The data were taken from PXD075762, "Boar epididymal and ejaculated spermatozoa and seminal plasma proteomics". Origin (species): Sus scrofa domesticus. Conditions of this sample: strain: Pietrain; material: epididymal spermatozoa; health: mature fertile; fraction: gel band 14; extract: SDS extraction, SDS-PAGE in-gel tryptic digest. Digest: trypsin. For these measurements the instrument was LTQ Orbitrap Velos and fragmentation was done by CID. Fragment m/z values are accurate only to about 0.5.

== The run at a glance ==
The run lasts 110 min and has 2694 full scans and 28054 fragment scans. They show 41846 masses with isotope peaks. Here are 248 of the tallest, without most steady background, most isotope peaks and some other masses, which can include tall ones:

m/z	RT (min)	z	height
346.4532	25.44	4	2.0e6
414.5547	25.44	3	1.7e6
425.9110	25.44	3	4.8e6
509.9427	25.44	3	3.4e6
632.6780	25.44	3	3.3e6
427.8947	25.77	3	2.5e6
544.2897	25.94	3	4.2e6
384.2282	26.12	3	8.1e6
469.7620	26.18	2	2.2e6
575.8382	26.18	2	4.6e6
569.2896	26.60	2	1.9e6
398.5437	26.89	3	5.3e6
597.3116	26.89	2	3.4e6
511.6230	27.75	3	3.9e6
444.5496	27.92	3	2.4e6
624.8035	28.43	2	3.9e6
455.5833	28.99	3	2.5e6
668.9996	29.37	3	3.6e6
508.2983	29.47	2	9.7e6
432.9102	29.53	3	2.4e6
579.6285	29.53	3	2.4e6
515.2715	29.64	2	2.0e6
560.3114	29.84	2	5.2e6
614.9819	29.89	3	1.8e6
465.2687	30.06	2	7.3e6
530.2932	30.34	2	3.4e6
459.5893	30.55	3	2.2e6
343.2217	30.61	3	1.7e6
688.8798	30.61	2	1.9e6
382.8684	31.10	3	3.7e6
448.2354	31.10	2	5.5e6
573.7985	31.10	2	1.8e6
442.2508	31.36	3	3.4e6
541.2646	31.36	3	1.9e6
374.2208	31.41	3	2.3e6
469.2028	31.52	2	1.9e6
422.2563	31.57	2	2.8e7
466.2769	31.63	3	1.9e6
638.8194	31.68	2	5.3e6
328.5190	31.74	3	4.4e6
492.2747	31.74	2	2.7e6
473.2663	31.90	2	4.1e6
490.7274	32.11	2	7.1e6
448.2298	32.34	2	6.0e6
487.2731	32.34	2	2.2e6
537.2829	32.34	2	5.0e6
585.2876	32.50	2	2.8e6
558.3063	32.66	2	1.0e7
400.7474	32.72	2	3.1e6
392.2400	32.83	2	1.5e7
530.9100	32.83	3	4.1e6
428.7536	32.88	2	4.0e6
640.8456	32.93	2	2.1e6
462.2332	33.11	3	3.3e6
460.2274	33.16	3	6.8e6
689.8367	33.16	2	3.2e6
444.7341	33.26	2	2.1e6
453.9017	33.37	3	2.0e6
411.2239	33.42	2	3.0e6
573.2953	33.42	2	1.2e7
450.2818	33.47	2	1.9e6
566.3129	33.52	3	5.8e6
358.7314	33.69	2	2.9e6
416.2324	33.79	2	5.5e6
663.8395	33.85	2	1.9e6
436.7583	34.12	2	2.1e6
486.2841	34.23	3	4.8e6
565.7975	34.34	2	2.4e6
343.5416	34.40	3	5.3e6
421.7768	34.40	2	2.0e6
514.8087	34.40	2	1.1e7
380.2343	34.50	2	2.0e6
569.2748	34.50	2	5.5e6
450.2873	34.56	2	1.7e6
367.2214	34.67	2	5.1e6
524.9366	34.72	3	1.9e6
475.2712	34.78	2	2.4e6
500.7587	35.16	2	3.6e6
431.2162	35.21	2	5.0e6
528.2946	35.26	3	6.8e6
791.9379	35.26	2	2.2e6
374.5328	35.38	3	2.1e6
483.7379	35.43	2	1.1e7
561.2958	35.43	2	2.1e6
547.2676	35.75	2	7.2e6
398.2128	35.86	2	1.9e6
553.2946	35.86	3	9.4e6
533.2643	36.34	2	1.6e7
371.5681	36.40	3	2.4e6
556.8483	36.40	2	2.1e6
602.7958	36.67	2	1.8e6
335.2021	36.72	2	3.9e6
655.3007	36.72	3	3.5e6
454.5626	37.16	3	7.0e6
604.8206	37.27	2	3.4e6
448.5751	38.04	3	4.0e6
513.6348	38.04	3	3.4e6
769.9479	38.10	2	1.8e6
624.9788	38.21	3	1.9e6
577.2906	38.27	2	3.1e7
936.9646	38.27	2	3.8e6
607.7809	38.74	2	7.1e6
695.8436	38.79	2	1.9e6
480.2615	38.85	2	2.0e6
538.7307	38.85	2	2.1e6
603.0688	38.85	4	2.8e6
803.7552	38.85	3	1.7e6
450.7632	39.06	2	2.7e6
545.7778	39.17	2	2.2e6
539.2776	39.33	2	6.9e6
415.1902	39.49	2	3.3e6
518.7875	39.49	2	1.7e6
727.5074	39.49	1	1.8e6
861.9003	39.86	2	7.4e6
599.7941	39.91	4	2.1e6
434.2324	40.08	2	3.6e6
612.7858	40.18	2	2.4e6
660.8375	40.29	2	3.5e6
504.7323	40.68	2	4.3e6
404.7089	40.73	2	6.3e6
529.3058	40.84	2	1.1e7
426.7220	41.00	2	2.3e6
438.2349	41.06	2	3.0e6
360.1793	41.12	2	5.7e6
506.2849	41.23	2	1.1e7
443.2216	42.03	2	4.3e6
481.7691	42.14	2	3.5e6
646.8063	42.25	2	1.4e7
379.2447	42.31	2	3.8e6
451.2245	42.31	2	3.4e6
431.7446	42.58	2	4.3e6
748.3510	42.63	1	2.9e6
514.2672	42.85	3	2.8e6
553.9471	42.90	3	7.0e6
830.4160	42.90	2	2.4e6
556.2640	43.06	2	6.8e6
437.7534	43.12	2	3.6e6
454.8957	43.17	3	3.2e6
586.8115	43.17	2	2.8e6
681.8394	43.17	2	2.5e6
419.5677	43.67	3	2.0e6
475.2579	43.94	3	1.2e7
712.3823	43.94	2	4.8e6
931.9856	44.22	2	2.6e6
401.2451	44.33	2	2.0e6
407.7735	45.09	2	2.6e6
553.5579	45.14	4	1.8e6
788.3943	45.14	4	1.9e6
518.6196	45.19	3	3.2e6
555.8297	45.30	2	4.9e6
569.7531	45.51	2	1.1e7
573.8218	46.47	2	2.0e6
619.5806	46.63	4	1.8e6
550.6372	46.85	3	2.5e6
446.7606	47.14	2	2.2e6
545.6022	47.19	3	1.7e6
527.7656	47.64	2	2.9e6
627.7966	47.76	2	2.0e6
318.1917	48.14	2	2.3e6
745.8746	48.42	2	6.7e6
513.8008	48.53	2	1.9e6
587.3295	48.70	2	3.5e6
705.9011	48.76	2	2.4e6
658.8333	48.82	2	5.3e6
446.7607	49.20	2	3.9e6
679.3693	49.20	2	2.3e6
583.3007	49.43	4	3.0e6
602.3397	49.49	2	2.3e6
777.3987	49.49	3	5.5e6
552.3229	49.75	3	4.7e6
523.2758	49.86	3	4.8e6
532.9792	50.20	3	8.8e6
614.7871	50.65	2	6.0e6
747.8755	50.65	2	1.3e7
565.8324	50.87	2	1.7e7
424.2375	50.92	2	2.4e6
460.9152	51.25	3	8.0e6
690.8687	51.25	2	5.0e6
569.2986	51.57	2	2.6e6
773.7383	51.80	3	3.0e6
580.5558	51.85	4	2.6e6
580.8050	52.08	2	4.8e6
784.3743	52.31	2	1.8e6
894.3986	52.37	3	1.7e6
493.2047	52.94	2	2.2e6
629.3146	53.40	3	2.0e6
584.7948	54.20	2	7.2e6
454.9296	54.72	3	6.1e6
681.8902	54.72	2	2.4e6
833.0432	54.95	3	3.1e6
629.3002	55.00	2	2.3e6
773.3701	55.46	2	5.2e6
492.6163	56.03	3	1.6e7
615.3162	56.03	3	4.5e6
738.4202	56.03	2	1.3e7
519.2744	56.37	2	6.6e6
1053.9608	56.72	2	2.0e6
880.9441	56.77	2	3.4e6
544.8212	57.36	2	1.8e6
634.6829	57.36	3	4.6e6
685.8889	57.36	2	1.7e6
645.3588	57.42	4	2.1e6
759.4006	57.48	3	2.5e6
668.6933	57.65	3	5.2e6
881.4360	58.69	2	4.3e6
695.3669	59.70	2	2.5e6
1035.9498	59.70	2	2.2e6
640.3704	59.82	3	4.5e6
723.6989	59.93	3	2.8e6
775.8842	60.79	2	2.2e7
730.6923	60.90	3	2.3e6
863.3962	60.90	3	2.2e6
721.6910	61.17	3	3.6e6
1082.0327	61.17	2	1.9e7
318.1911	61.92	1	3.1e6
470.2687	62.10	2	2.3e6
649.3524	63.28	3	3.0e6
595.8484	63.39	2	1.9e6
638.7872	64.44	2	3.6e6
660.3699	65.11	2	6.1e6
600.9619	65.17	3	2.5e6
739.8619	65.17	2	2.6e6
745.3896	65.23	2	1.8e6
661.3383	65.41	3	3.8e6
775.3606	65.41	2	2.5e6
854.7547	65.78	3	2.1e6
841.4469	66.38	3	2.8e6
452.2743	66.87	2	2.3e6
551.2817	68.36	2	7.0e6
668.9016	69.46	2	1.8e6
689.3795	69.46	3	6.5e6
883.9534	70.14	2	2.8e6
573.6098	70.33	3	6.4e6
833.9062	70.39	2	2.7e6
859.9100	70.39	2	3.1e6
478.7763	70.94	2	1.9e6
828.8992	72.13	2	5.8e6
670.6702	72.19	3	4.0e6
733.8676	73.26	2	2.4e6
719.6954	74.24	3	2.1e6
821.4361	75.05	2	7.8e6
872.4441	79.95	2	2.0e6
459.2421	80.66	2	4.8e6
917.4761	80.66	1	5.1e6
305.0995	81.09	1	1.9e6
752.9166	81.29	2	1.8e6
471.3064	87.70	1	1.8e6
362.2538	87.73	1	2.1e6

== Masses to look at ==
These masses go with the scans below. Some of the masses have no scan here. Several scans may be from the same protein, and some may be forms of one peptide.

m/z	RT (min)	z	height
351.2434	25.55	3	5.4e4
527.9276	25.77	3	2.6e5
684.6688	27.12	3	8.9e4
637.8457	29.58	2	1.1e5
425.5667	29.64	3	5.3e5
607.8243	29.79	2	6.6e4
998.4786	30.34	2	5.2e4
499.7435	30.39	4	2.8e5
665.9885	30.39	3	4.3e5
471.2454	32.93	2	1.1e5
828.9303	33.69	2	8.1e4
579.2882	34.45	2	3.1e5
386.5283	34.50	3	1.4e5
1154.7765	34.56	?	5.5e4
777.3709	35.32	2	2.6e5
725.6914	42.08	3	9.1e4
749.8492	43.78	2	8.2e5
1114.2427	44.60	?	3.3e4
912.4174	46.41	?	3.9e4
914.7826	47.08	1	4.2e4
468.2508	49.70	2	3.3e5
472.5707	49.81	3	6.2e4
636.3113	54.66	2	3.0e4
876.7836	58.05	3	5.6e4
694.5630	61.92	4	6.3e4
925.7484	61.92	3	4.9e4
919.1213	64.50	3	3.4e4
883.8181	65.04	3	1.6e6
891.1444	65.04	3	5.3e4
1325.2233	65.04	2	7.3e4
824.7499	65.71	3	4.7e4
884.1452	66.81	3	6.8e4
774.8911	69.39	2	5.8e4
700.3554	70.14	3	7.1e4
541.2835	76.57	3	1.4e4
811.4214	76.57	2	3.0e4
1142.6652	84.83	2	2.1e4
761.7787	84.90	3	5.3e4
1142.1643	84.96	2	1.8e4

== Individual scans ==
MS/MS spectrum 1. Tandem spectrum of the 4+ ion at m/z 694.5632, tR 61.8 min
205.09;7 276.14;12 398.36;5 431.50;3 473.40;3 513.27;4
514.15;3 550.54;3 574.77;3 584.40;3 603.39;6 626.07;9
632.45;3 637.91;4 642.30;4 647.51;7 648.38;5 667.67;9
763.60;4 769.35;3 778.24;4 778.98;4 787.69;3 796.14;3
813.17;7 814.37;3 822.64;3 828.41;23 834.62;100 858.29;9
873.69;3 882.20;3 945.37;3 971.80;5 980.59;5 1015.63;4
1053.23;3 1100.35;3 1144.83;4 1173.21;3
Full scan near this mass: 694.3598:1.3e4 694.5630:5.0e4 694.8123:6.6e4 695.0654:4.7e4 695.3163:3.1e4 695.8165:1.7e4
Match: M(ox)GAPDSGLAEYLFDKHTLGNEN(deam)NQH
Assignment confidence: 55%
Runners-up: M(ox)GAPDSGLAEYLFDKHTLGNENN(deam)QH [25%]; M(ox)GAPDSGLAEYLFDKHTLGNENNQ(deam)H [15%]
Positional isomers that this scan does not fully resolve.
Source protein: Ferritin (A0A8D1JAQ7)
Fragment matches, assuming the first: y14++ at 834.62 | y22-H2O+++ or y22-NH3+++ at 828.41 | b3 at 276.14 | b2 at 205.09 | y16++ at 980.59 | y4 at 513.27 | y5 at 642.30 | b10 at 945.37

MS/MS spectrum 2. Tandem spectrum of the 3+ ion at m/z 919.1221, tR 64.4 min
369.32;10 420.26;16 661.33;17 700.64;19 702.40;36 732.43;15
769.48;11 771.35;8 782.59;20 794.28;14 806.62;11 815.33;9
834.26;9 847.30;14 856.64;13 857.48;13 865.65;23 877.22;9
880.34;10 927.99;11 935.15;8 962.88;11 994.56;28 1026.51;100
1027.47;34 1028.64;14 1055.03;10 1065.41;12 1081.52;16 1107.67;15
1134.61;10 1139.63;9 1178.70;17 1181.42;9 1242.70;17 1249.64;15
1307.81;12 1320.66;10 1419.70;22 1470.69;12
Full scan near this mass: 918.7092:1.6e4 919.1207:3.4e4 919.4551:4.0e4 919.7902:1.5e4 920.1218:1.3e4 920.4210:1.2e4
Match: VATPVDWKN(deam)GDSVM(ox)VLPNIPEEEAK
Assignment confidence: 75%
Runners-up: something else [25%]
Source protein: Peroxiredoxin-6 (PRDX6, Q9TSX9), if the peptide is right
Fragment matches: y9 at 1026.51 | y6 at 702.40 | y9 13C at 1027.47 | b16++ at 865.65 | y22++ at 1242.70 | b16-H2O++ or y23-H2O+++ at 856.64 | b7 at 769.48 | b4 at 369.32 | y10 at 1139.63 | y7 at 815.33

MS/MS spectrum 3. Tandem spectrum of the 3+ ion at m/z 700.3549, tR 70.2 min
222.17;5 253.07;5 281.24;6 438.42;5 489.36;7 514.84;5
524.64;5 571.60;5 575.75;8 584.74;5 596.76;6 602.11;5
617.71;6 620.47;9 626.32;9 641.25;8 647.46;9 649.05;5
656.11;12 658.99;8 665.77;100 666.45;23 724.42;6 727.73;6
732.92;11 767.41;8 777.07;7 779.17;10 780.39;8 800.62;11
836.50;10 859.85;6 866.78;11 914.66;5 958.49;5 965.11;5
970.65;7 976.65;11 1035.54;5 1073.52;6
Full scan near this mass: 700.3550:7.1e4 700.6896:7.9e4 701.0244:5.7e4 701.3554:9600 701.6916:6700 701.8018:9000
Match: FLFENQTPAHVYYRWK
Assignment confidence: 65%
Runners-up: something else [35%]
Source protein: U2 snRNP-associated SURP motif-containing protein (U2SURP, A0A4X1T6Q6), if the peptide is right
Fragment matches: y15++ at 976.65 | b6 at 779.17 | b12++ at 724.42 | y6 at 914.66

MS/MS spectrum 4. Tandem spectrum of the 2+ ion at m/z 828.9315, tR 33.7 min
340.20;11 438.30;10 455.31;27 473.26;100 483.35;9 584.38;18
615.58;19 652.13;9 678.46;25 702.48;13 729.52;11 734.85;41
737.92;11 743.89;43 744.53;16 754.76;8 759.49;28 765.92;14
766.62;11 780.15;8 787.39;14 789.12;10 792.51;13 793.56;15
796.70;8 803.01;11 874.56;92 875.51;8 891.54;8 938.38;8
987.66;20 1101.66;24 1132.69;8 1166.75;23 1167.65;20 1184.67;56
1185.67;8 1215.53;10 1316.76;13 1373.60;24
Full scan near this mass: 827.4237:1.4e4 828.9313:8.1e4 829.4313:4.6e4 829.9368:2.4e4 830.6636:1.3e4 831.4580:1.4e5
Match: AVIGTNNIDGTQPQTK
Assignment confidence: 99%
Runners-up: none in contention
Source protein: Transmembrane serine protease 12 (A0A8D0IGR7)
Fragment matches: y4 at 473.26 | y8 at 874.56 | b12 at 1184.67 | y14++ at 743.89 | y7 at 759.49 | y4-H2O at 455.31 | y13-H2O++ at 678.46 | y10 at 1101.66 | b12-H2O at 1166.75 | y9 at 987.66 | y5-NH3 at 584.38 | y15++ at 793.56 | y6 at 702.48 | y12 at 1316.76 | b12 13C at 1185.67 | y8 13C at 875.51

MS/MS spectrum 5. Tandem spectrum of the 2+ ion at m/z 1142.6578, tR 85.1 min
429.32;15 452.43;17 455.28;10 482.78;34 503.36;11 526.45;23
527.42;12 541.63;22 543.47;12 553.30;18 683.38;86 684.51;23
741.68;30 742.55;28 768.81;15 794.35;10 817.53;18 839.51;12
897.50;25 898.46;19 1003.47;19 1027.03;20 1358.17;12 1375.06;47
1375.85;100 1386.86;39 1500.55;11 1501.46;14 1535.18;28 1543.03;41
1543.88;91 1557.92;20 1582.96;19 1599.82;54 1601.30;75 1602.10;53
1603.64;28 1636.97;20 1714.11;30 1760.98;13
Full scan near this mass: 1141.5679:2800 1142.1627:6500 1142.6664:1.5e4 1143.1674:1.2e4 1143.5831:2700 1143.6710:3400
Match: AAFPLALGPAPPALVITPPSQVR as its M+1 isotope
Assignment confidence: 25%
Runners-up: something else [75%]
Source protein: Ferritin (A0A8D1FFH4), if the peptide is right
Fragment matches: y6 at 683.38 | b17 at 1601.30 | y16 at 1599.82 | y13 at 1375.06 | y15 at 1543.03 | b15 at 1386.86 | b8 at 741.68 | y8 at 897.50 | b17-H2O or y16-NH3 at 1582.96 | b6-H2O at 553.30 | a6 at 543.47

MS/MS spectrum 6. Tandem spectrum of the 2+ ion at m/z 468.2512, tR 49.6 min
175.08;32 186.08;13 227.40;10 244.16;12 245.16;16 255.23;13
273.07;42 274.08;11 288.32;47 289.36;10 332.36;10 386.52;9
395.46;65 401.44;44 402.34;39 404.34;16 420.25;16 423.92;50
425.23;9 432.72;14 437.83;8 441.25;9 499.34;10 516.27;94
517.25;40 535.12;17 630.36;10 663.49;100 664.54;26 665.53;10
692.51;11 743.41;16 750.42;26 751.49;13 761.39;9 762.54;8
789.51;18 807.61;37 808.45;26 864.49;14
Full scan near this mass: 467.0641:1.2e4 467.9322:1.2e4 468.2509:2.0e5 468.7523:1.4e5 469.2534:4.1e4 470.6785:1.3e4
Match: AGGSFDLLR
Assignment confidence: 99%
Runners-up: none in contention
Source protein: Synaptogyrin (SYNGR2, A0A4X1UQJ6)
Fragment matches: y5 at 663.49 | y4 at 516.27 | y2 at 288.32 | y3 at 401.44 | b4 at 273.07 | y4 13C at 517.25 | y7 at 807.61 | y1 at 175.08 | y5 13C at 664.54 | y6 at 750.42 | y7-H2O at 789.51 | b6 at 535.12 | y7++ at 404.34 | b8-H2O at 743.41 | b5 at 420.25 | y8++ at 432.72 | y8 at 864.49 | b3 at 186.08 | b4-H2O at 255.23 | y6 13C at 751.49 | b7-H2O at 630.36 | y5++ at 332.36 | y4-NH3 at 499.34 | b8 at 761.39

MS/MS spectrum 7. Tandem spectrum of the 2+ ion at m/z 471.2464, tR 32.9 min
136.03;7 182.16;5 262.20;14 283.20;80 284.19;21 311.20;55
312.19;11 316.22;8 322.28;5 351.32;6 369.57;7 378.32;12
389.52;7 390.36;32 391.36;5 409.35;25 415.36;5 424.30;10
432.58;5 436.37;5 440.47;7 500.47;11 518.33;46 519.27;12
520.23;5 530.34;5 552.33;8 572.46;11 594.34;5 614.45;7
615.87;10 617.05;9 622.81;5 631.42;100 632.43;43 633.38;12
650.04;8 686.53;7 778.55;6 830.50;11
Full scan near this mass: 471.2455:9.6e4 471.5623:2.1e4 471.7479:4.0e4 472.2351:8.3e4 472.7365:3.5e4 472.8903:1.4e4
Match: YFLQQSR
Assignment confidence: 99%
Runners-up: none in contention
Source protein: Ferritin (A0A8D1JAQ7)
Fragment matches: y5 at 631.42 | a2 at 283.20 | b2 at 311.20 | y4 at 518.33 | y5 13C at 632.43 | y3 at 390.36 | y2 at 262.20 | y4 13C at 519.27 | b3 at 424.30 | b4 at 552.33 | y5++ at 316.22 | y5-NH3 at 614.45 | y6 at 778.55 | y3 13C at 391.36

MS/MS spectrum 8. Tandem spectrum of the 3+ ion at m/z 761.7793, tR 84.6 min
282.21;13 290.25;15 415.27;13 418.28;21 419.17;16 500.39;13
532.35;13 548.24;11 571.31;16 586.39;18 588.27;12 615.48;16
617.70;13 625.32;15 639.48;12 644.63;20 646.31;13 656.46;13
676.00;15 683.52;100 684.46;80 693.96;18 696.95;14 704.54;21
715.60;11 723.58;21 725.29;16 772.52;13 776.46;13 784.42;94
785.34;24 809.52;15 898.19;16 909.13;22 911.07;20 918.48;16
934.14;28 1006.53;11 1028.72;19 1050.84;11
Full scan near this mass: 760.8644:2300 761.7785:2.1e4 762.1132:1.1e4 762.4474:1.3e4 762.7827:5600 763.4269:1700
Match: AAFPLALGPAPPALVITPPSQVR
Assignment confidence: 90%
Runners-up: none in contention
Source protein: Ferritin (A0A8D1FFH4)
Fragment matches: y6 at 683.52 | y7 at 784.42 | y7 13C at 785.34 | y14++ or b8-H2O at 723.58 | b14++ at 644.63 | b15++ at 693.96 | y5 at 586.39 | b19++ at 898.19 | b6 at 571.31 | b3 at 290.25 | a7 at 656.46 | b5 at 500.39 | b13++ at 588.27 | y12++ at 639.48 | b11 at 1006.53

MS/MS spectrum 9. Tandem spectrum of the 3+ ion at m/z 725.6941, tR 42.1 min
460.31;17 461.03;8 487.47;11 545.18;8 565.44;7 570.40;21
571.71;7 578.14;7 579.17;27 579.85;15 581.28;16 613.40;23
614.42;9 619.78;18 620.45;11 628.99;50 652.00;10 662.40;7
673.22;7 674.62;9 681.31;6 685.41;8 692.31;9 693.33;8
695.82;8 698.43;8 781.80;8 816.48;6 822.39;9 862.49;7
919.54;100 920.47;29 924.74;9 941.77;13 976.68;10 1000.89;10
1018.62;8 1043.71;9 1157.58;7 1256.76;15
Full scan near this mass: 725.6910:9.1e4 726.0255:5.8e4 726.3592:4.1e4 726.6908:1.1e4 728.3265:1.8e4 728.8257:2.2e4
Match: RGQLSAPAC(cam)SEVPLQDYQR
Assignment confidence: 90%
Runners-up: none in contention
Source protein: Enoyl-[acyl-carrier-protein] reductase, mitochondrial (MECR, A0A8D1Q9W1)
Fragment matches: y7 at 919.54 | b12++ at 628.99 | y7 13C at 920.47 | b11++ at 579.17 | b6 at 613.40 | b11-H2O++ at 570.40 | y7++ at 460.31 | y4 at 581.28 | b12 at 1256.76 | b18++ or y18-H2O++ at 1000.89 | y6 at 822.39 | y5-NH3 or b7-H2O at 692.31 | b6 13C at 614.42 | y8 at 1018.62 | y13++ at 781.80 | y9-H2O++ at 565.44 | b11 at 1157.58

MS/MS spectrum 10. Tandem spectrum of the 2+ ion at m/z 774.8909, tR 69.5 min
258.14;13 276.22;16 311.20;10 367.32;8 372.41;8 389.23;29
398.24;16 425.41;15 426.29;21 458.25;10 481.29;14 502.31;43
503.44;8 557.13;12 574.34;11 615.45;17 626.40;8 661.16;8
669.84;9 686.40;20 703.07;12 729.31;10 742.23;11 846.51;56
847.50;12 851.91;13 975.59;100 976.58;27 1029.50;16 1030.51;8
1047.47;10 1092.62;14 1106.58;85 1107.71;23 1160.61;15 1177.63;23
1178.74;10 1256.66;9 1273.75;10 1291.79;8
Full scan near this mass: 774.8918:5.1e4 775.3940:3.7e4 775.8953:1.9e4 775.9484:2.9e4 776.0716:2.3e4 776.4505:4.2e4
Match: SGLNAMEC(cam)ALLLEK
Assignment confidence: 99%
Runners-up: none in contention
Source protein: Ferritin (A0A8D1JAQ7)
Fragment matches: y8 at 975.59 | y9 at 1106.58 | y7 at 846.51 | y4 at 502.31 | y3 at 389.23 | y8 13C at 976.58 | y9 13C at 1107.71 | y10 at 1177.63 | b5-NH3 at 426.29 | y6 at 686.40 | y5 at 615.45 | b10-H2O at 1029.50 | y2 at 276.22 | b11 at 1160.61 | b3 at 258.14 | y7 13C at 847.50 | y12++ at 703.07 | b6 at 574.34 | b10 at 1047.47 | b12 at 1273.75 | y10 13C at 1178.74 | b12-NH3 at 1256.66 | y4 13C at 503.44 | y11 at 1291.79

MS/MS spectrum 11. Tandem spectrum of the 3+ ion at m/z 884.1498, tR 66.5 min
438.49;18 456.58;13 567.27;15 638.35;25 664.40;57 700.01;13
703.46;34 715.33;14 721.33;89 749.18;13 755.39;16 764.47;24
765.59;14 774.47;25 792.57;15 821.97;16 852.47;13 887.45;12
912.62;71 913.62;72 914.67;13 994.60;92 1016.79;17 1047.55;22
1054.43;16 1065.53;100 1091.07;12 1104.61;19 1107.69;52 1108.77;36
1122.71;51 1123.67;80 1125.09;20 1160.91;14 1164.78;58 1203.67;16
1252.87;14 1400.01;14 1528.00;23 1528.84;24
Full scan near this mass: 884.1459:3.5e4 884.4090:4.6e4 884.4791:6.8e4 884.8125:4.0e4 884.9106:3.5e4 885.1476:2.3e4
Match: KLAQQYYLVYQEPIPTAQ(deam)LVQR
Assignment confidence: 25%
Runners-up: KLAQQYYLVYQEPIPTAQLVQR as its M+1 isotope [10%]; KLAQQYYLVYQEPIPTAQLVQ(deam)R [5%]; KLAQQYYLVYQ(deam)EPIPTAQLVQR [5%]; something else [55%]
Source protein: Proteasome subunit alpha type (PSMA2, A0A8D0RKI8), if the peptide is right
Fragment matches, assuming the first: y10 at 1123.67 | y8 at 913.62 | b9 at 1107.69 | b9 13C at 1108.77 | b12 13C at 1528.84 | b12++ at 764.47 | b12 at 1528.00 | b19++ at 1125.09 | y14++ at 821.97 | b12-H2O++ at 755.39 | y19-H2O++ at 1160.91 | y6 or b6-NH3 at 715.33 | b11++ at 700.01 | y8 13C at 914.67

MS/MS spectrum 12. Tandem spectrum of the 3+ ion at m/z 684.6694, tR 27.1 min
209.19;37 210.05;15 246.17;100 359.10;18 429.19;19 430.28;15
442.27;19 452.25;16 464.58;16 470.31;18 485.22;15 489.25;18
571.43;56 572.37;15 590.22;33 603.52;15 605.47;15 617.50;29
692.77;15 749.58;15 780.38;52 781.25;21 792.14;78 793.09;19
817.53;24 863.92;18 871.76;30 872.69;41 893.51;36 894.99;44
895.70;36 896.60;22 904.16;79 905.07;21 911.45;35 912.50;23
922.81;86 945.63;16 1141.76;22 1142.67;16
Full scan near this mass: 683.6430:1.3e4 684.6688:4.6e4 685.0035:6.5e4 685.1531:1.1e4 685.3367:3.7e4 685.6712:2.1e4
Match: AHTC(cam)PQTDPVQSLKQDAR
Assignment confidence: 99%
Runners-up: none in contention
Source protein: Sperm acrosome developmental regulator (LOC100514038, A0A4X1UB69)
Fragment matches: y2 at 246.17 | y16++ at 922.81 | b16++ at 904.16 | y14++ at 792.14 | y10++ at 571.43 | b16-H2O++ at 894.99 | b2 at 209.19 | b8-H2O at 893.51 | b8 at 911.45 | y15++ at 871.76 | y5 at 617.50 | y7 at 817.53 | b8 13C at 912.50 | y10 at 1141.76 | a4 at 442.27 | y4 at 489.25 | b4 at 470.31 | y10 13C at 1142.67 | b4-H2O at 452.25 | y8 at 945.63

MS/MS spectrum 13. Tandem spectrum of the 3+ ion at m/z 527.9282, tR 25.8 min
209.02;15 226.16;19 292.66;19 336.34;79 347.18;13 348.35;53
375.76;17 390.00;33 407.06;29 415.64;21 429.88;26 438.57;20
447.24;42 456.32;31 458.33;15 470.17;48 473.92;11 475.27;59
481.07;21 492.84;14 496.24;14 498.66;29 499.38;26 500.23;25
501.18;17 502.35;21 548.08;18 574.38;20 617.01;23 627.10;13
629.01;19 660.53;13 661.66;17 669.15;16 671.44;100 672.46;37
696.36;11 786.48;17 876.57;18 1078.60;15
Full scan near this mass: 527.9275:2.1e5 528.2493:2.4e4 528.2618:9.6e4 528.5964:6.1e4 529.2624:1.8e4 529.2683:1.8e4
Compared with scan 12, the neutral mass is about 470.22 Da lighter. The peaks in common include scan 12's b2 and b4. Shifted by that mass, divided by the ion's charge: that scan's y7 to 347.18 (y3 here), y8 to 475.27 (y4 here), y10 to 671.44 (y6 here), y10++ to 336.34 (y6++ here).
Match: AHTC(cam)PQTDPVQSLK
Assignment confidence: 99%
Runners-up: none in contention
Source protein: Sperm acrosome developmental regulator (LOC100514038, A0A4X1UB69)
Fragment matches: y6 at 671.44 | y6++ at 336.34 | y4 at 475.27 | b6++ at 348.35 | b4 at 470.17 | b8-H2O++ at 447.24 | y6 13C at 672.46 | b8++ at 456.32 | y9-H2O++ at 499.38 | y5 at 574.38 | y7 at 786.48 | b12++ at 661.66 | b2 at 209.02 | y4-NH3 at 458.33 | y3 at 347.18

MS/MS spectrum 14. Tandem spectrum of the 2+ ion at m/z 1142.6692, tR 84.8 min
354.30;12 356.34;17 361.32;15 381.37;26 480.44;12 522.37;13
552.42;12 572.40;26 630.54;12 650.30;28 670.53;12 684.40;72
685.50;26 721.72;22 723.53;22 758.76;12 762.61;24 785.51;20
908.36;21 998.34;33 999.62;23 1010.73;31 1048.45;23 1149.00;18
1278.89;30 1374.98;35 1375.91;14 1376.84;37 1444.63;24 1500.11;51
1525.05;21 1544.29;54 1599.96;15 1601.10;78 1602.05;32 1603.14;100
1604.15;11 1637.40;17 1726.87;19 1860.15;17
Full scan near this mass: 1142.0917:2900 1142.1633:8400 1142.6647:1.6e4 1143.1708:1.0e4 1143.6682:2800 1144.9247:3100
Match: none found

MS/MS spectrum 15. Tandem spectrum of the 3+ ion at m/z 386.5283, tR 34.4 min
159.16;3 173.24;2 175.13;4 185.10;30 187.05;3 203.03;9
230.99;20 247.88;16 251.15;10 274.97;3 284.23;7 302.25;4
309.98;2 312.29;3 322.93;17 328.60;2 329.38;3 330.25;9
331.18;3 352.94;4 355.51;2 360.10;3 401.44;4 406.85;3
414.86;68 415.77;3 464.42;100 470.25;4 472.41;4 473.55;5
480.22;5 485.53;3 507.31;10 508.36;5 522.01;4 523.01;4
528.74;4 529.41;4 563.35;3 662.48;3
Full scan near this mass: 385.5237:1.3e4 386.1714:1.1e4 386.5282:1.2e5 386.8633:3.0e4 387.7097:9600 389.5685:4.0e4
Match: DDVALHNFAR
Assignment confidence: 99%
Runners-up: none in contention
Source protein: Ferritin (A0A8D1JAQ7)
Fragment matches: y8++ at 464.42 | y7++ at 414.86 | b2 at 230.99 | y5++ at 322.93 | y4 at 507.31 | a2 at 203.03 | b3 at 330.25 | a3 at 302.25 | y9++ at 522.01 | y1 at 175.13

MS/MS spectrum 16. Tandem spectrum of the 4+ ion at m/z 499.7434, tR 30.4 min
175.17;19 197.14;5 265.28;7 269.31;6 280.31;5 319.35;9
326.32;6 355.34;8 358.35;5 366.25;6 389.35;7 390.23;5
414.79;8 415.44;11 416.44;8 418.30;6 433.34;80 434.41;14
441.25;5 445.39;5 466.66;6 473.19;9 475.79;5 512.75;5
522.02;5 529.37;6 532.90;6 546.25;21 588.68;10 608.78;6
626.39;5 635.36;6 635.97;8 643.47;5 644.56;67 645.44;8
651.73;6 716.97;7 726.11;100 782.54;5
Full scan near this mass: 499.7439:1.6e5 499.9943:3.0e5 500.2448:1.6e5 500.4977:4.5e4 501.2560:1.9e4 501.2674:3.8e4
Match: EANKNSKWEEAYINSGR
Assignment confidence: 99%
Runners-up: none in contention
Source protein: PMIS2 transmembrane protein (A0A8D0Z5A1)
Fragment matches: b12++ at 726.11 | y4 at 433.34 | b11++ or b6 at 644.56 | y5 at 546.25 | y1 at 175.17 | y4 13C at 434.41 | y4-H2O or a4 at 415.44 | y3 at 319.35 | y6++ at 355.34 | b6-H2O at 626.39 | b13++ at 782.54

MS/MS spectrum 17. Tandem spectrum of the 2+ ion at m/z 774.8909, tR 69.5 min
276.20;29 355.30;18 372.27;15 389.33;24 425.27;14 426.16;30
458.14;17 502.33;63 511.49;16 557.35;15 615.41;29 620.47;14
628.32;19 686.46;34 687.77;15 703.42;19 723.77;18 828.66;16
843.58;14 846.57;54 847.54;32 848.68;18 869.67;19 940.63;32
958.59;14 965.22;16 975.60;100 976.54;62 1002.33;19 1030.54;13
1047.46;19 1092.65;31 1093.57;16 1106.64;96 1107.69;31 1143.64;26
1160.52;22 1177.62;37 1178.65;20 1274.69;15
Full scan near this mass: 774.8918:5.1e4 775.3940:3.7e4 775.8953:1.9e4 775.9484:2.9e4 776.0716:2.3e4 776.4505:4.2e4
The same precursor as scan 10 and at about the same time. Shared peaks include scan 10's y3, y4, y5, y6, y7, y8, y9 and y10.
Match: SGLNAMEC(cam)ALLLEK
Assignment confidence: 99%
Runners-up: none in contention
Source protein: Ferritin (A0A8D1JAQ7)
Fragment matches: y8 at 975.60 | y9 at 1106.64 | y4 at 502.33 | y8 13C at 976.54 | y7 at 846.57 | y10 at 1177.62 | y6 at 686.46 | y7 13C at 847.54 | y9 13C at 1107.69 | b5-NH3 at 426.16 | y5 at 615.41 | y2 at 276.20 | b11-NH3 at 1143.64 | y3 at 389.33 | b11 at 1160.52 | y10 13C at 1178.65 | b10 at 1047.46 | b7 at 703.42 | b4-NH3 at 355.30 | b4 at 372.27 | b6-NH3 at 557.35 | y11-NH3 at 1274.69 | b5-H2O at 425.27 | y8-NH3 at 958.59 | b10-NH3 at 1030.54

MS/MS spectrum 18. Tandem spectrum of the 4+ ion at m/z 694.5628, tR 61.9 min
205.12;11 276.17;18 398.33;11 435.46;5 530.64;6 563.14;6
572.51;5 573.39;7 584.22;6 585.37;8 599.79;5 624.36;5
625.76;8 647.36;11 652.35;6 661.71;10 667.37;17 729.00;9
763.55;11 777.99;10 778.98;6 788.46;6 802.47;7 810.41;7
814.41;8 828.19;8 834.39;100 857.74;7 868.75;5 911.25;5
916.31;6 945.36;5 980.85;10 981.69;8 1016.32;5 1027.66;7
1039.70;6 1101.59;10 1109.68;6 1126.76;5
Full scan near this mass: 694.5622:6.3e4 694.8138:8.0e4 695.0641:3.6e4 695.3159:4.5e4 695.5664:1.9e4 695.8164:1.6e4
Match: M(ox)GAPDSGLAEYLFDKHTLGNEN(deam)NQH
Assignment confidence: 35%
Runners-up: M(ox)GAPDSGLAEYLFDKHTLGN(deam)ENNQH [25%]; M(ox)GAPDSGLAEYLFDKHTLGNENN(deam)QH [15%]; M(ox)GAPDSGLAEYLFDKHTLGNENNQ(deam)H [10%]; something else [15%]
Positional isomers that this scan does not fully resolve.
Source protein: Ferritin (A0A8D1JAQ7)
Fragment matches, assuming the first: y14++ or y22+++ at 834.39 | b3 at 276.17 | b2 at 205.12 | y20+++ at 763.55 | y3 at 398.33 | y13++ at 777.99 | y16++ at 980.85 | y9 at 1027.66 | a9 at 788.46 | y5-H2O at 624.36 | y17++ at 1016.32 | b10 at 945.36

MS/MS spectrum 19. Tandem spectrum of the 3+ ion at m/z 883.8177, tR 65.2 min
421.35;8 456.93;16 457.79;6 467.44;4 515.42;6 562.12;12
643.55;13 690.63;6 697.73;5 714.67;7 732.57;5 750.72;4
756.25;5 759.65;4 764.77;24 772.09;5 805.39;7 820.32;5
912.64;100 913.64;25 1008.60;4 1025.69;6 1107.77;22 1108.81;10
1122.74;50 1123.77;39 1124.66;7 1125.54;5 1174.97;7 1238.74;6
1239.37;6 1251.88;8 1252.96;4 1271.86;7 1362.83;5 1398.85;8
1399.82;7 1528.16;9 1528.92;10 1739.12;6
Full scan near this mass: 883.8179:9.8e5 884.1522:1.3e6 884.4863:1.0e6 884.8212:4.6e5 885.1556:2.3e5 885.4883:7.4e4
Match: KLAQQYYLVYQEPIPTAQLVQR
Assignment confidence: 99%
Runners-up: none in contention
Source protein: Proteasome subunit alpha type (PSMA2, A0A8D0RKI8)
Fragment matches: y8 at 912.64 | y10 at 1122.74 | y10 13C at 1123.77 | y8 13C at 913.64 | b12++ at 764.77 | b9 at 1107.77 | y8++ at 456.93 | y5 at 643.55 | y10++ at 562.12 | b9 13C at 1108.81 | y11 at 1251.88 | b11 at 1398.85 | b11 13C at 1399.82 | y4 at 515.42 | y9 at 1025.69 | y12++ at 690.63 | y13++ at 772.09 | b6 at 732.57 | y12-NH3 at 1362.83 | y11 13C at 1252.96 | b8 at 1008.60

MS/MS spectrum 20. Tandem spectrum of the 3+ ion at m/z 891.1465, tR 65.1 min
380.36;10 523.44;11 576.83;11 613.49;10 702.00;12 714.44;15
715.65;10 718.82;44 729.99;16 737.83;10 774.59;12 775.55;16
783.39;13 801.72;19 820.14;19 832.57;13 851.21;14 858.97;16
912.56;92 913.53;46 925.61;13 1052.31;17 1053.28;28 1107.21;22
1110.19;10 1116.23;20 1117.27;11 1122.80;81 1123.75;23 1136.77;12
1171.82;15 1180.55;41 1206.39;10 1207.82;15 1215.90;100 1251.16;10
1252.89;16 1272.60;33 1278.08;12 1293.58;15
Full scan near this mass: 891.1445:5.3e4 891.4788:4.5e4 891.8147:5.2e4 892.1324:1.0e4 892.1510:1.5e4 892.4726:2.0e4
Match: KLAQQYYLVYQEPIPTAQLVQR with a sodium ion in place of a proton (+21.982 Da); the site is not settled
Assignment confidence: 40%
Runners-up: something else [60%]
Source protein: Proteasome subunit alpha type (PSMA2, A0A8D0RKI8), if the peptide is right
Fragment matches: y20++ at 1215.90 | y8 at 912.56 | y10 at 1122.80 | y8 13C at 913.53 | y19++ at 1180.55 | y21++ at 1272.60 | y10 13C at 1123.75 | y18-H2O++ at 1107.21 | y18++ at 1116.23 | y17++ at 1052.31 | b12++ at 775.55 | y6 at 714.44 | y14++ at 832.57 | y13++ at 783.39

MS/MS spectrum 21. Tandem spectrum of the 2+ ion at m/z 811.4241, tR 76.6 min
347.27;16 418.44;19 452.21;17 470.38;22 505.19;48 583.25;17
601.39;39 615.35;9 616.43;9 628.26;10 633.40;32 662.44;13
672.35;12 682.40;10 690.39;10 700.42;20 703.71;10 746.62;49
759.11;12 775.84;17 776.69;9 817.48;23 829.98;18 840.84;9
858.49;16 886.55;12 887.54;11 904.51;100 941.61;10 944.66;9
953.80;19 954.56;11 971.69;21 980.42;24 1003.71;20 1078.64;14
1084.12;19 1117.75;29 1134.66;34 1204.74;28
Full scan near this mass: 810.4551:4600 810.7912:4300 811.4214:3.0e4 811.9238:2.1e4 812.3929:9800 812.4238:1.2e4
Match: SVSTLMVSALQSGWR
Assignment confidence: 99%
Runners-up: none in contention
Source protein: Sperm acrosome developmental regulator (LOC100514038, A0A4X1UB69)
Fragment matches: y8 at 904.51 | y6 at 746.62 | y4 at 505.19 | b6-H2O at 601.39 | y10 at 1134.66 | y5 at 633.40 | b11 at 1117.75 | b12 at 1204.74 | y7 at 817.48 | b5-H2O at 470.38 | b10-H2O at 971.69 | b7-H2O at 700.42 | y9 at 1003.71 | y3 at 418.44 | a4 at 347.27 | b9-H2O at 858.49 | y8-H2O at 886.55 | y5-H2O or y11-H2O++ at 615.35

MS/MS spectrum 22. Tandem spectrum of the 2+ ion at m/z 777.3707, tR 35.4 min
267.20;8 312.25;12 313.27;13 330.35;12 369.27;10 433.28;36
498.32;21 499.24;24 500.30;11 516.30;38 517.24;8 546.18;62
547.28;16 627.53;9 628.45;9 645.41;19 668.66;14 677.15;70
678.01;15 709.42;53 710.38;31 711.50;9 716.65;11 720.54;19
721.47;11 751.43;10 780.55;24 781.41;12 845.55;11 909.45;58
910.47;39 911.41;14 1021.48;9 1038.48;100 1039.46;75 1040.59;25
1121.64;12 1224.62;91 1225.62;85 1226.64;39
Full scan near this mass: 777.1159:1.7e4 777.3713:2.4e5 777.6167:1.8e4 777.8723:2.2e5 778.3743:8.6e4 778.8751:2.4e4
Match: NSKWEEAYINSGR
Assignment confidence: 99%
Runners-up: none in contention
Source protein: PMIS2 transmembrane protein (A0A8D0Z5A1)
Fragment matches: y9 at 1038.48 | y10 at 1224.62 | y10 13C at 1225.62 | y9 13C at 1039.46 | y11++ at 677.15 | y5 at 546.18 | y8 at 909.45 | y6 at 709.42 | y8 13C at 910.47 | b4 at 516.30 | y4 at 433.28 | y6 13C at 710.38 | b4-NH3 at 499.24 | y7 at 780.55 | b4-H2O at 498.32 | b5 at 645.41 | y12++ at 720.54 | y5 13C at 547.28 | b3-NH3 at 313.27 | b3-H2O at 312.25 | y7 13C at 781.41 | b9 at 1121.64 | b3 at 330.35 | b4-NH3 13C at 500.30 | b7 at 845.55 | y9-NH3 at 1021.48 | b5-NH3 at 628.45 | b4 13C at 517.24

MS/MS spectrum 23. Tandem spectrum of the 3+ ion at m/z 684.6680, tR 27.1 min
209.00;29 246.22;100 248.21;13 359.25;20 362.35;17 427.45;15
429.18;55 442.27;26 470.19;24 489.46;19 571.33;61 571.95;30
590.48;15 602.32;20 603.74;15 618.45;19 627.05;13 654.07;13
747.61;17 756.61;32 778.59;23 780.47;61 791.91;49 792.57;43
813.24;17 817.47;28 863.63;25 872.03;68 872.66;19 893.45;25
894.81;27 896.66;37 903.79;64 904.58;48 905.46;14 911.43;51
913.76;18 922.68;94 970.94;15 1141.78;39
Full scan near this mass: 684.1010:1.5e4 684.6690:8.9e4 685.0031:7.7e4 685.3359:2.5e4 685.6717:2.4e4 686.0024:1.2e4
The same precursor as scan 12 and at about the same time. The peaks in common include that scan's b16++, y2, y7, y10, y10++, y14++, y15++ and y16++.
Match: AHTC(cam)PQTDPVQSLKQDAR
Assignment confidence: 90%
Runners-up: none in contention
Source protein: Sperm acrosome developmental regulator (LOC100514038, A0A4X1UB69)
Fragment matches: y2 at 246.22 | y16++ at 922.68 | y15++ at 872.03 | b16++ at 903.79 | y10++ at 571.33 | b8 at 911.43 | y14++ at 791.91 | y10 at 1141.78 | b2 at 209.00 | y7 at 817.47 | a4 at 442.27 | b8-H2O at 893.45 | b4 at 470.19 | b11++ at 618.45 | b17+++ at 627.05

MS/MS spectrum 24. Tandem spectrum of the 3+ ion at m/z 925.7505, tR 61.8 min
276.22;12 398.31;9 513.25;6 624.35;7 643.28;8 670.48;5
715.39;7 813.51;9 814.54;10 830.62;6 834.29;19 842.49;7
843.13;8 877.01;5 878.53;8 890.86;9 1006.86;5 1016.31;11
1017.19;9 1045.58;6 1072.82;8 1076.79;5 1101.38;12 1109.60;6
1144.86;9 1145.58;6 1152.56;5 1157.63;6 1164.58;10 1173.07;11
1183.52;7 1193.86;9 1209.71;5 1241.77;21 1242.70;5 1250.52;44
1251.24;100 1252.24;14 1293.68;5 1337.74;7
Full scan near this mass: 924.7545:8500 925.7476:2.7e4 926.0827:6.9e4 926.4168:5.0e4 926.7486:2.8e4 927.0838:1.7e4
Match: M(ox)GAPDSGLAEYLFDKHTLGNEN(deam)NQH
Assignment confidence: 40%
Runners-up: M(ox)GAPDSGLAEYLFDKHTLGNENN(deam)QH [20%]; M(ox)GAPDSGLAEYLFDKHTLGNENNQ(deam)H [15%]; M(ox)GAPDSGLAEYLFDKHTLGN(deam)ENNQH [10%]
Positional isomers that this scan does not fully resolve.
Source protein: Ferritin (A0A8D1JAQ7)
Fragment matches, assuming the first: y22++ at 1250.52 | y22-H2O++ at 1241.77 | y22+++ or y14++ at 834.29 | b3 at 276.22 | y19++ at 1101.38 | y17++ at 1016.31 | y10 at 1164.58 | y20++ at 1144.86 | y7 at 813.51 | y3 at 398.31 | y18++ at 1072.82 | y5-H2O at 624.35 | y4 at 513.25 | y24+++ at 877.01

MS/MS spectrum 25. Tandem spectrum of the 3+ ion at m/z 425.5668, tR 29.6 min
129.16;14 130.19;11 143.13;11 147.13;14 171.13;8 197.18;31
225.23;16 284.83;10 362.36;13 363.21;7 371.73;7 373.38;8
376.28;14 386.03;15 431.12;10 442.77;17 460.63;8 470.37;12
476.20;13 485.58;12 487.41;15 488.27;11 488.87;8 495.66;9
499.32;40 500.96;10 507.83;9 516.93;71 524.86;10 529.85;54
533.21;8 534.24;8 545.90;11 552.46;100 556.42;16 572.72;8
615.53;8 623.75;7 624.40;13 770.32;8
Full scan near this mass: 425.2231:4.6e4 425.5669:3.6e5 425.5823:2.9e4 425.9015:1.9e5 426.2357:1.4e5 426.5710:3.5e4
Match: ELGDHVHNLIK
Assignment confidence: 99%
Runners-up: none in contention
Source protein: Ferritin (A0A8D1JAQ7)
Fragment matches: b5 at 552.46 | y9++ at 516.93 | b9-H2O++ at 499.32 | b8-H2O++ at 442.77 | b2-H2O at 225.23 | y4 at 487.41 | y1 at 147.13 | y1-H2O at 129.16 | y6++ at 362.36 | y5 at 624.40 | y4-NH3 at 470.37 | y7++ at 431.12 | y3 at 373.38 | b7-H2O at 770.32

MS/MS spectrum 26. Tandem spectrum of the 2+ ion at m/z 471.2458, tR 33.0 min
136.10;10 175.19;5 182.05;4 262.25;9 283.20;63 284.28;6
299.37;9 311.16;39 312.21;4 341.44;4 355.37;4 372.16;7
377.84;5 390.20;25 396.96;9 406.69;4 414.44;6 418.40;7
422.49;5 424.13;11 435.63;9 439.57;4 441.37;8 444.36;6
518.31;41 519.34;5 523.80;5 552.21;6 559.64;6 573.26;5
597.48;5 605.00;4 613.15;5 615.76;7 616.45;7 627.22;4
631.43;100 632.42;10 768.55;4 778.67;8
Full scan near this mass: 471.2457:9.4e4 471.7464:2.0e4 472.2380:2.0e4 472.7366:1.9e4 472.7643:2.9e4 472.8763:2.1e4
Same precursor as scan 7 and at about the same time. The peaks in common include that scan's b2, b3, b4, y2, y3, y4, y5 and y6.
Match: YFLQQSR
Assignment confidence: 99%
Runners-up: none in contention
Source protein: Ferritin (A0A8D1JAQ7)
Fragment matches: y5 at 631.43 | a2 at 283.20 | y4 at 518.31 | b2 at 311.16 | y3 at 390.20 | b3 at 424.13 | y5 13C at 632.42 | y2 at 262.25 | y6 at 778.67 | y3-H2O at 372.16 | b4 at 552.21 | y4 13C at 519.34 | y1 at 175.19

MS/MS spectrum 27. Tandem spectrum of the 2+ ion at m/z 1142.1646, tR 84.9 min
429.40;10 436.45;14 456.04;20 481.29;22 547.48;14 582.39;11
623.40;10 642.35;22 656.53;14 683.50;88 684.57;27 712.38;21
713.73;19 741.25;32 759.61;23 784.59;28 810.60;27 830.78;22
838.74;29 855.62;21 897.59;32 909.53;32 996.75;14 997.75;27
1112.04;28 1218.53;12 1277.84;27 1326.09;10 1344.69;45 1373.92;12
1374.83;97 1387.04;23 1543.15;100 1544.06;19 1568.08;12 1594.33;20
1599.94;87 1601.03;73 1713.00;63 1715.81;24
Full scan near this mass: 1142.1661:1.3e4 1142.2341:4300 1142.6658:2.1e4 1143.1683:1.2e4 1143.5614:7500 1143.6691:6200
Match: AAFPLALGPAPPALVITPPSQVR
Assignment confidence: 99%
Runners-up: none in contention
Source protein: Ferritin (A0A8D1FFH4)
Fragment matches: y15 at 1543.15 | y13 at 1374.83 | y6 at 683.50 | y16 at 1599.94 | y17 at 1713.00 | y8 at 897.59 | b10 at 909.53 | b8 at 741.25 | b9 at 838.74 | y7 at 784.59 | y12 at 1277.84 | y20++ at 997.75 | a9 at 810.60 | b15 at 1387.04 | y15 13C at 1544.06 | a7 at 656.53 | y9 at 996.75

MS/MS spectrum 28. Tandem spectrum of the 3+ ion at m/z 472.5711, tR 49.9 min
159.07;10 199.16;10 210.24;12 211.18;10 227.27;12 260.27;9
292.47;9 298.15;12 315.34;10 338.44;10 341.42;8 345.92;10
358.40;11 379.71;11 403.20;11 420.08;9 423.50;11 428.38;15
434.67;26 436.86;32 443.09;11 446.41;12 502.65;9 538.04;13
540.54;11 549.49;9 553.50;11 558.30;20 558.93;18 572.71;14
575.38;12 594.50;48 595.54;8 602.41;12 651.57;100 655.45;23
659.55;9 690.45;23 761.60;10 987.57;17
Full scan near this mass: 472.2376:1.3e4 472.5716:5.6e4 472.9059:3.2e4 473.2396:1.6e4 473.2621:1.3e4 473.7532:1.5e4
Match: GGWKPEADEWLK
Assignment confidence: 99%
Runners-up: none in contention
Source protein: Transmembrane protein 38B (TMEM38B, A0A8D0HL24)
Fragment matches: y10++ at 651.57 | y7-H2O++ at 436.86 | y10+++ at 434.67 | y5 at 690.45 | b6 at 655.45 | y9++ or y4-NH3 at 558.30 | y8 at 987.57 | y3-H2O at 428.38 | y4 at 575.38 | y3 at 446.41 | y5++ at 345.92 | y6 at 761.60 | Imm-W at 159.07 | y9-H2O++ at 549.49 | y2 at 260.27

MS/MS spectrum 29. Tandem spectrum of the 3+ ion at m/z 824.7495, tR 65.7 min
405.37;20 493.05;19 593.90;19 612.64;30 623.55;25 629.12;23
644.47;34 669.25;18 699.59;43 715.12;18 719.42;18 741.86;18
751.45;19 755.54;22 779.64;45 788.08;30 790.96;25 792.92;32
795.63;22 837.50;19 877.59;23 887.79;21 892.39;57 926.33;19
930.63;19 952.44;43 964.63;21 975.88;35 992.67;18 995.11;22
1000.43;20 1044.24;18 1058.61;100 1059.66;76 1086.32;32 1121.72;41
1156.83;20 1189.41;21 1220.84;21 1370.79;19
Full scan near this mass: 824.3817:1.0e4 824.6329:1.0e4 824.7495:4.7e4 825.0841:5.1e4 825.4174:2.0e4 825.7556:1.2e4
Match: AALAELEEQAALANNANYQVSGPK
Assignment confidence: 60%
Runners-up: something else [40%]
Source protein: A-kinase anchoring protein 4 (AKAP4, A0A286ZWH7), if the peptide is right
Fragment matches: y8 at 892.39 | y18++ at 952.44 | b21++ at 1086.32 | b16++ at 790.96 | b15++ at 755.54 | y17++ at 887.79 | y22-H2O++ at 1156.83

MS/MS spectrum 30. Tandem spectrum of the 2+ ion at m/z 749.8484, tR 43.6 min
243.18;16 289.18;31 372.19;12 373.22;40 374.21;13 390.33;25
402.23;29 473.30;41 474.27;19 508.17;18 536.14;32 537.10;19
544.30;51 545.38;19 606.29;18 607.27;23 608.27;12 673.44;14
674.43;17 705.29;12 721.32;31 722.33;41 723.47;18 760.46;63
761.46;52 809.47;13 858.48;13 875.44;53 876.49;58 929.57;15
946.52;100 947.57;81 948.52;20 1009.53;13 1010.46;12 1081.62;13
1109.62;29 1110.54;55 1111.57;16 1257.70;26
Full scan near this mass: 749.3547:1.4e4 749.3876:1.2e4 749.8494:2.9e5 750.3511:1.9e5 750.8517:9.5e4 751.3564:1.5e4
Match: QNFYADSEAAINR
Assignment confidence: 99%
Runners-up: none in contention
Source protein: Ferritin (A0A8D1JAQ7)
Fragment matches: y9 at 946.52 | y7 at 760.46 | y8 at 875.44 | y5 at 544.30 | b6-NH3 at 722.33 | y4 at 473.30 | b3-NH3 at 373.22 | b4-NH3 at 536.14 | b6-H2O at 721.32 | y2 at 289.18 | y3 at 402.23 | y10 at 1109.62 | b3 at 390.33 | b5-NH3 at 607.27 | y5 13C at 545.38 | b5-H2O at 606.29 | b6-NH3 13C at 723.47 | b2 at 243.18 | y6 at 673.44 | y8-NH3 at 858.48 | b3-NH3 13C at 374.21 | b3-H2O at 372.19

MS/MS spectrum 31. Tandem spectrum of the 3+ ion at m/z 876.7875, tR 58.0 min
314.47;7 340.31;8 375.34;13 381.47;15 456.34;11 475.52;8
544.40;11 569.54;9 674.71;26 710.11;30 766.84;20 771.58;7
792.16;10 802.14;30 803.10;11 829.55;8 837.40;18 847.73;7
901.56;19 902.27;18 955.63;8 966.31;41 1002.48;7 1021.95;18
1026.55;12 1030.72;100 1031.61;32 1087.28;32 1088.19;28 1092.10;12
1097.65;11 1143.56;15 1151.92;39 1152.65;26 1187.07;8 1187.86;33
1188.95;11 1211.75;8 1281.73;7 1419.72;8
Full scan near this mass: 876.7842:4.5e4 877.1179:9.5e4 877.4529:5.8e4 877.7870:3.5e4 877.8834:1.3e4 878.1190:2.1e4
Match: AALAELEEQAALANNANYQVSGPKR
Assignment confidence: 99%
Runners-up: none in contention
Source protein: A-kinase anchoring protein 4 (AKAP4, A0A286ZWH7)
Fragment matches: y19++ at 1030.72 | y18++ at 966.31 | y21++ at 1151.92 | y20++ at 1087.28 | y15++ at 802.14 | y13++ at 710.11 | y12++ at 674.71 | y14++ at 766.84 | y17++ at 901.56 | y16++ at 837.40 | b10 at 1026.55 | b11 at 1097.65 | y5 at 544.40 | b5 at 456.34 | y22+++ at 792.16 | b6 at 569.54 | y22++ at 1187.07 | b9 at 955.63 | b13 at 1281.73 | y7 at 771.58

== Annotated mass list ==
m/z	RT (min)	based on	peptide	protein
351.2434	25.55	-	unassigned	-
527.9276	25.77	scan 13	AHTC(cam)PQTDPVQSLK	Sperm acrosome developmental regulator (A0A4X1UB69)
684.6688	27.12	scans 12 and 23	AHTC(cam)PQTDPVQSLKQDAR	Sperm acrosome developmental regulator (A0A4X1UB69)
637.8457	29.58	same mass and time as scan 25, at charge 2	ELGDHVHNLIK	Ferritin (A0A8D1JAQ7)
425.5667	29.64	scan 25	ELGDHVHNLIK	Ferritin (A0A8D1JAQ7)
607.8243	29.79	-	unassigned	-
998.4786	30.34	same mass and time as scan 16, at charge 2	EANKNSKWEEAYINSGR	PMIS2 transmembrane protein (A0A8D0Z5A1)
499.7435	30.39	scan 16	EANKNSKWEEAYINSGR	PMIS2 transmembrane protein (A0A8D0Z5A1)
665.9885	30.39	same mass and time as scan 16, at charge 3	EANKNSKWEEAYINSGR	PMIS2 transmembrane protein (A0A8D0Z5A1)
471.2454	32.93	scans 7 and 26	YFLQQSR	Ferritin (A0A8D1JAQ7)
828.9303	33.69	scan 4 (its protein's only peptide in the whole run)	AVIGTNNIDGTQPQTK	Transmembrane serine protease 12 (A0A8D0IGR7) (rests on one peptide)
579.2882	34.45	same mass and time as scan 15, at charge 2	DDVALHNFAR	Ferritin (A0A8D1JAQ7)
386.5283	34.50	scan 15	DDVALHNFAR	Ferritin (A0A8D1JAQ7)
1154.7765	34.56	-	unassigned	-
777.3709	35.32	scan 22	NSKWEEAYINSGR	PMIS2 transmembrane protein (A0A8D0Z5A1)
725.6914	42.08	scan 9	RGQLSAPAC(cam)SEVPLQDYQR	MECR
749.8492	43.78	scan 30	QNFYADSEAAINR	Ferritin (A0A8D1JAQ7)
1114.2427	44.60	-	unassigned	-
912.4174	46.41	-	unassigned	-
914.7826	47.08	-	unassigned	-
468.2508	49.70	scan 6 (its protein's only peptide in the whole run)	AGGSFDLLR	SYNGR2 (rests on one peptide)
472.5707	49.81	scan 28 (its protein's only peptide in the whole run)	GGWKPEADEWLK	TMEM38B (rests on one peptide)
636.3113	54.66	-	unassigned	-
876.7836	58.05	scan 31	AALAELEEQAALANNANYQVSGPKR	AKAP4
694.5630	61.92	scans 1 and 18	M(ox)GAPDSGLAEYLFDKHTLGNEN(deam)NQH (site uncertain)	Ferritin (A0A8D1JAQ7)
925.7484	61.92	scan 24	M(ox)GAPDSGLAEYLFDKHTLGNEN(deam)NQH (site uncertain)	Ferritin (A0A8D1JAQ7)
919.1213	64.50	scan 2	VATPVDWKN(deam)GDSVM(ox)VLPNIPEEEAK (uncertain)	PRDX6, if the peptide is right
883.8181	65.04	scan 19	KLAQQYYLVYQEPIPTAQLVQR	PSMA2
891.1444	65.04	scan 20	KLAQQYYLVYQEPIPTAQLVQR + a sodium ion in place of a proton (+21.982 Da) (site open) (only a guess)	PSMA2, if the peptide is right
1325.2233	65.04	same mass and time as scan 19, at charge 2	KLAQQYYLVYQEPIPTAQLVQR	PSMA2
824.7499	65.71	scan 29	AALAELEEQAALANNANYQVSGPK (uncertain)	AKAP4, if the peptide is right
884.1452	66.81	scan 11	KLAQQYYLVYQEPIPTAQ(deam)LVQR (only a guess)	PSMA2, if the peptide is right
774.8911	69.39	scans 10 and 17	SGLNAMEC(cam)ALLLEK	Ferritin (A0A8D1JAQ7)
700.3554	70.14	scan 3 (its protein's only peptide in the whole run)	FLFENQTPAHVYYRWK (uncertain)	U2SURP, if the peptide is right (rests on one peptide)
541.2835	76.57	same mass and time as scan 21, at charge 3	SVSTLMVSALQSGWR	Sperm acrosome developmental regulator (A0A4X1UB69)
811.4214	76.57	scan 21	SVSTLMVSALQSGWR	Sperm acrosome developmental regulator (A0A4X1UB69)
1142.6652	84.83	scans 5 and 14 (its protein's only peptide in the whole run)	AAFPLALGPAPPALVITPPSQVR as its M+1 isotope (only a guess)	Ferritin (A0A8D1FFH4), if the peptide is right (rests on one peptide)
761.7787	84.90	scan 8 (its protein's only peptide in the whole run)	AAFPLALGPAPPALVITPPSQVR	Ferritin (A0A8D1FFH4) (rests on one peptide)
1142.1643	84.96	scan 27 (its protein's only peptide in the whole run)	AAFPLALGPAPPALVITPPSQVR	Ferritin (A0A8D1FFH4) (rests on one peptide)

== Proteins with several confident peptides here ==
- Scans 1, 7, 10, 15, 17, 18, 24, 25, 26 and 30: 6 peptides of Ferritin (A0A8D1JAQ7). These scans cover residues 70-82, 104-120, 155-168 and 207-242 of its 242 residues.
- Scans 12, 13, 21 and 23: 3 peptides of Sperm acrosome developmental regulator (LOC100514038, A0A4X1UB69). These scans cover residues 411-425 and 487-504 of its 507 residues.
- Scans 16 and 22: 2 peptides of PMIS2 transmembrane protein (A0A8D0Z5A1). These scans cover residues 59-75 of its 98 residues.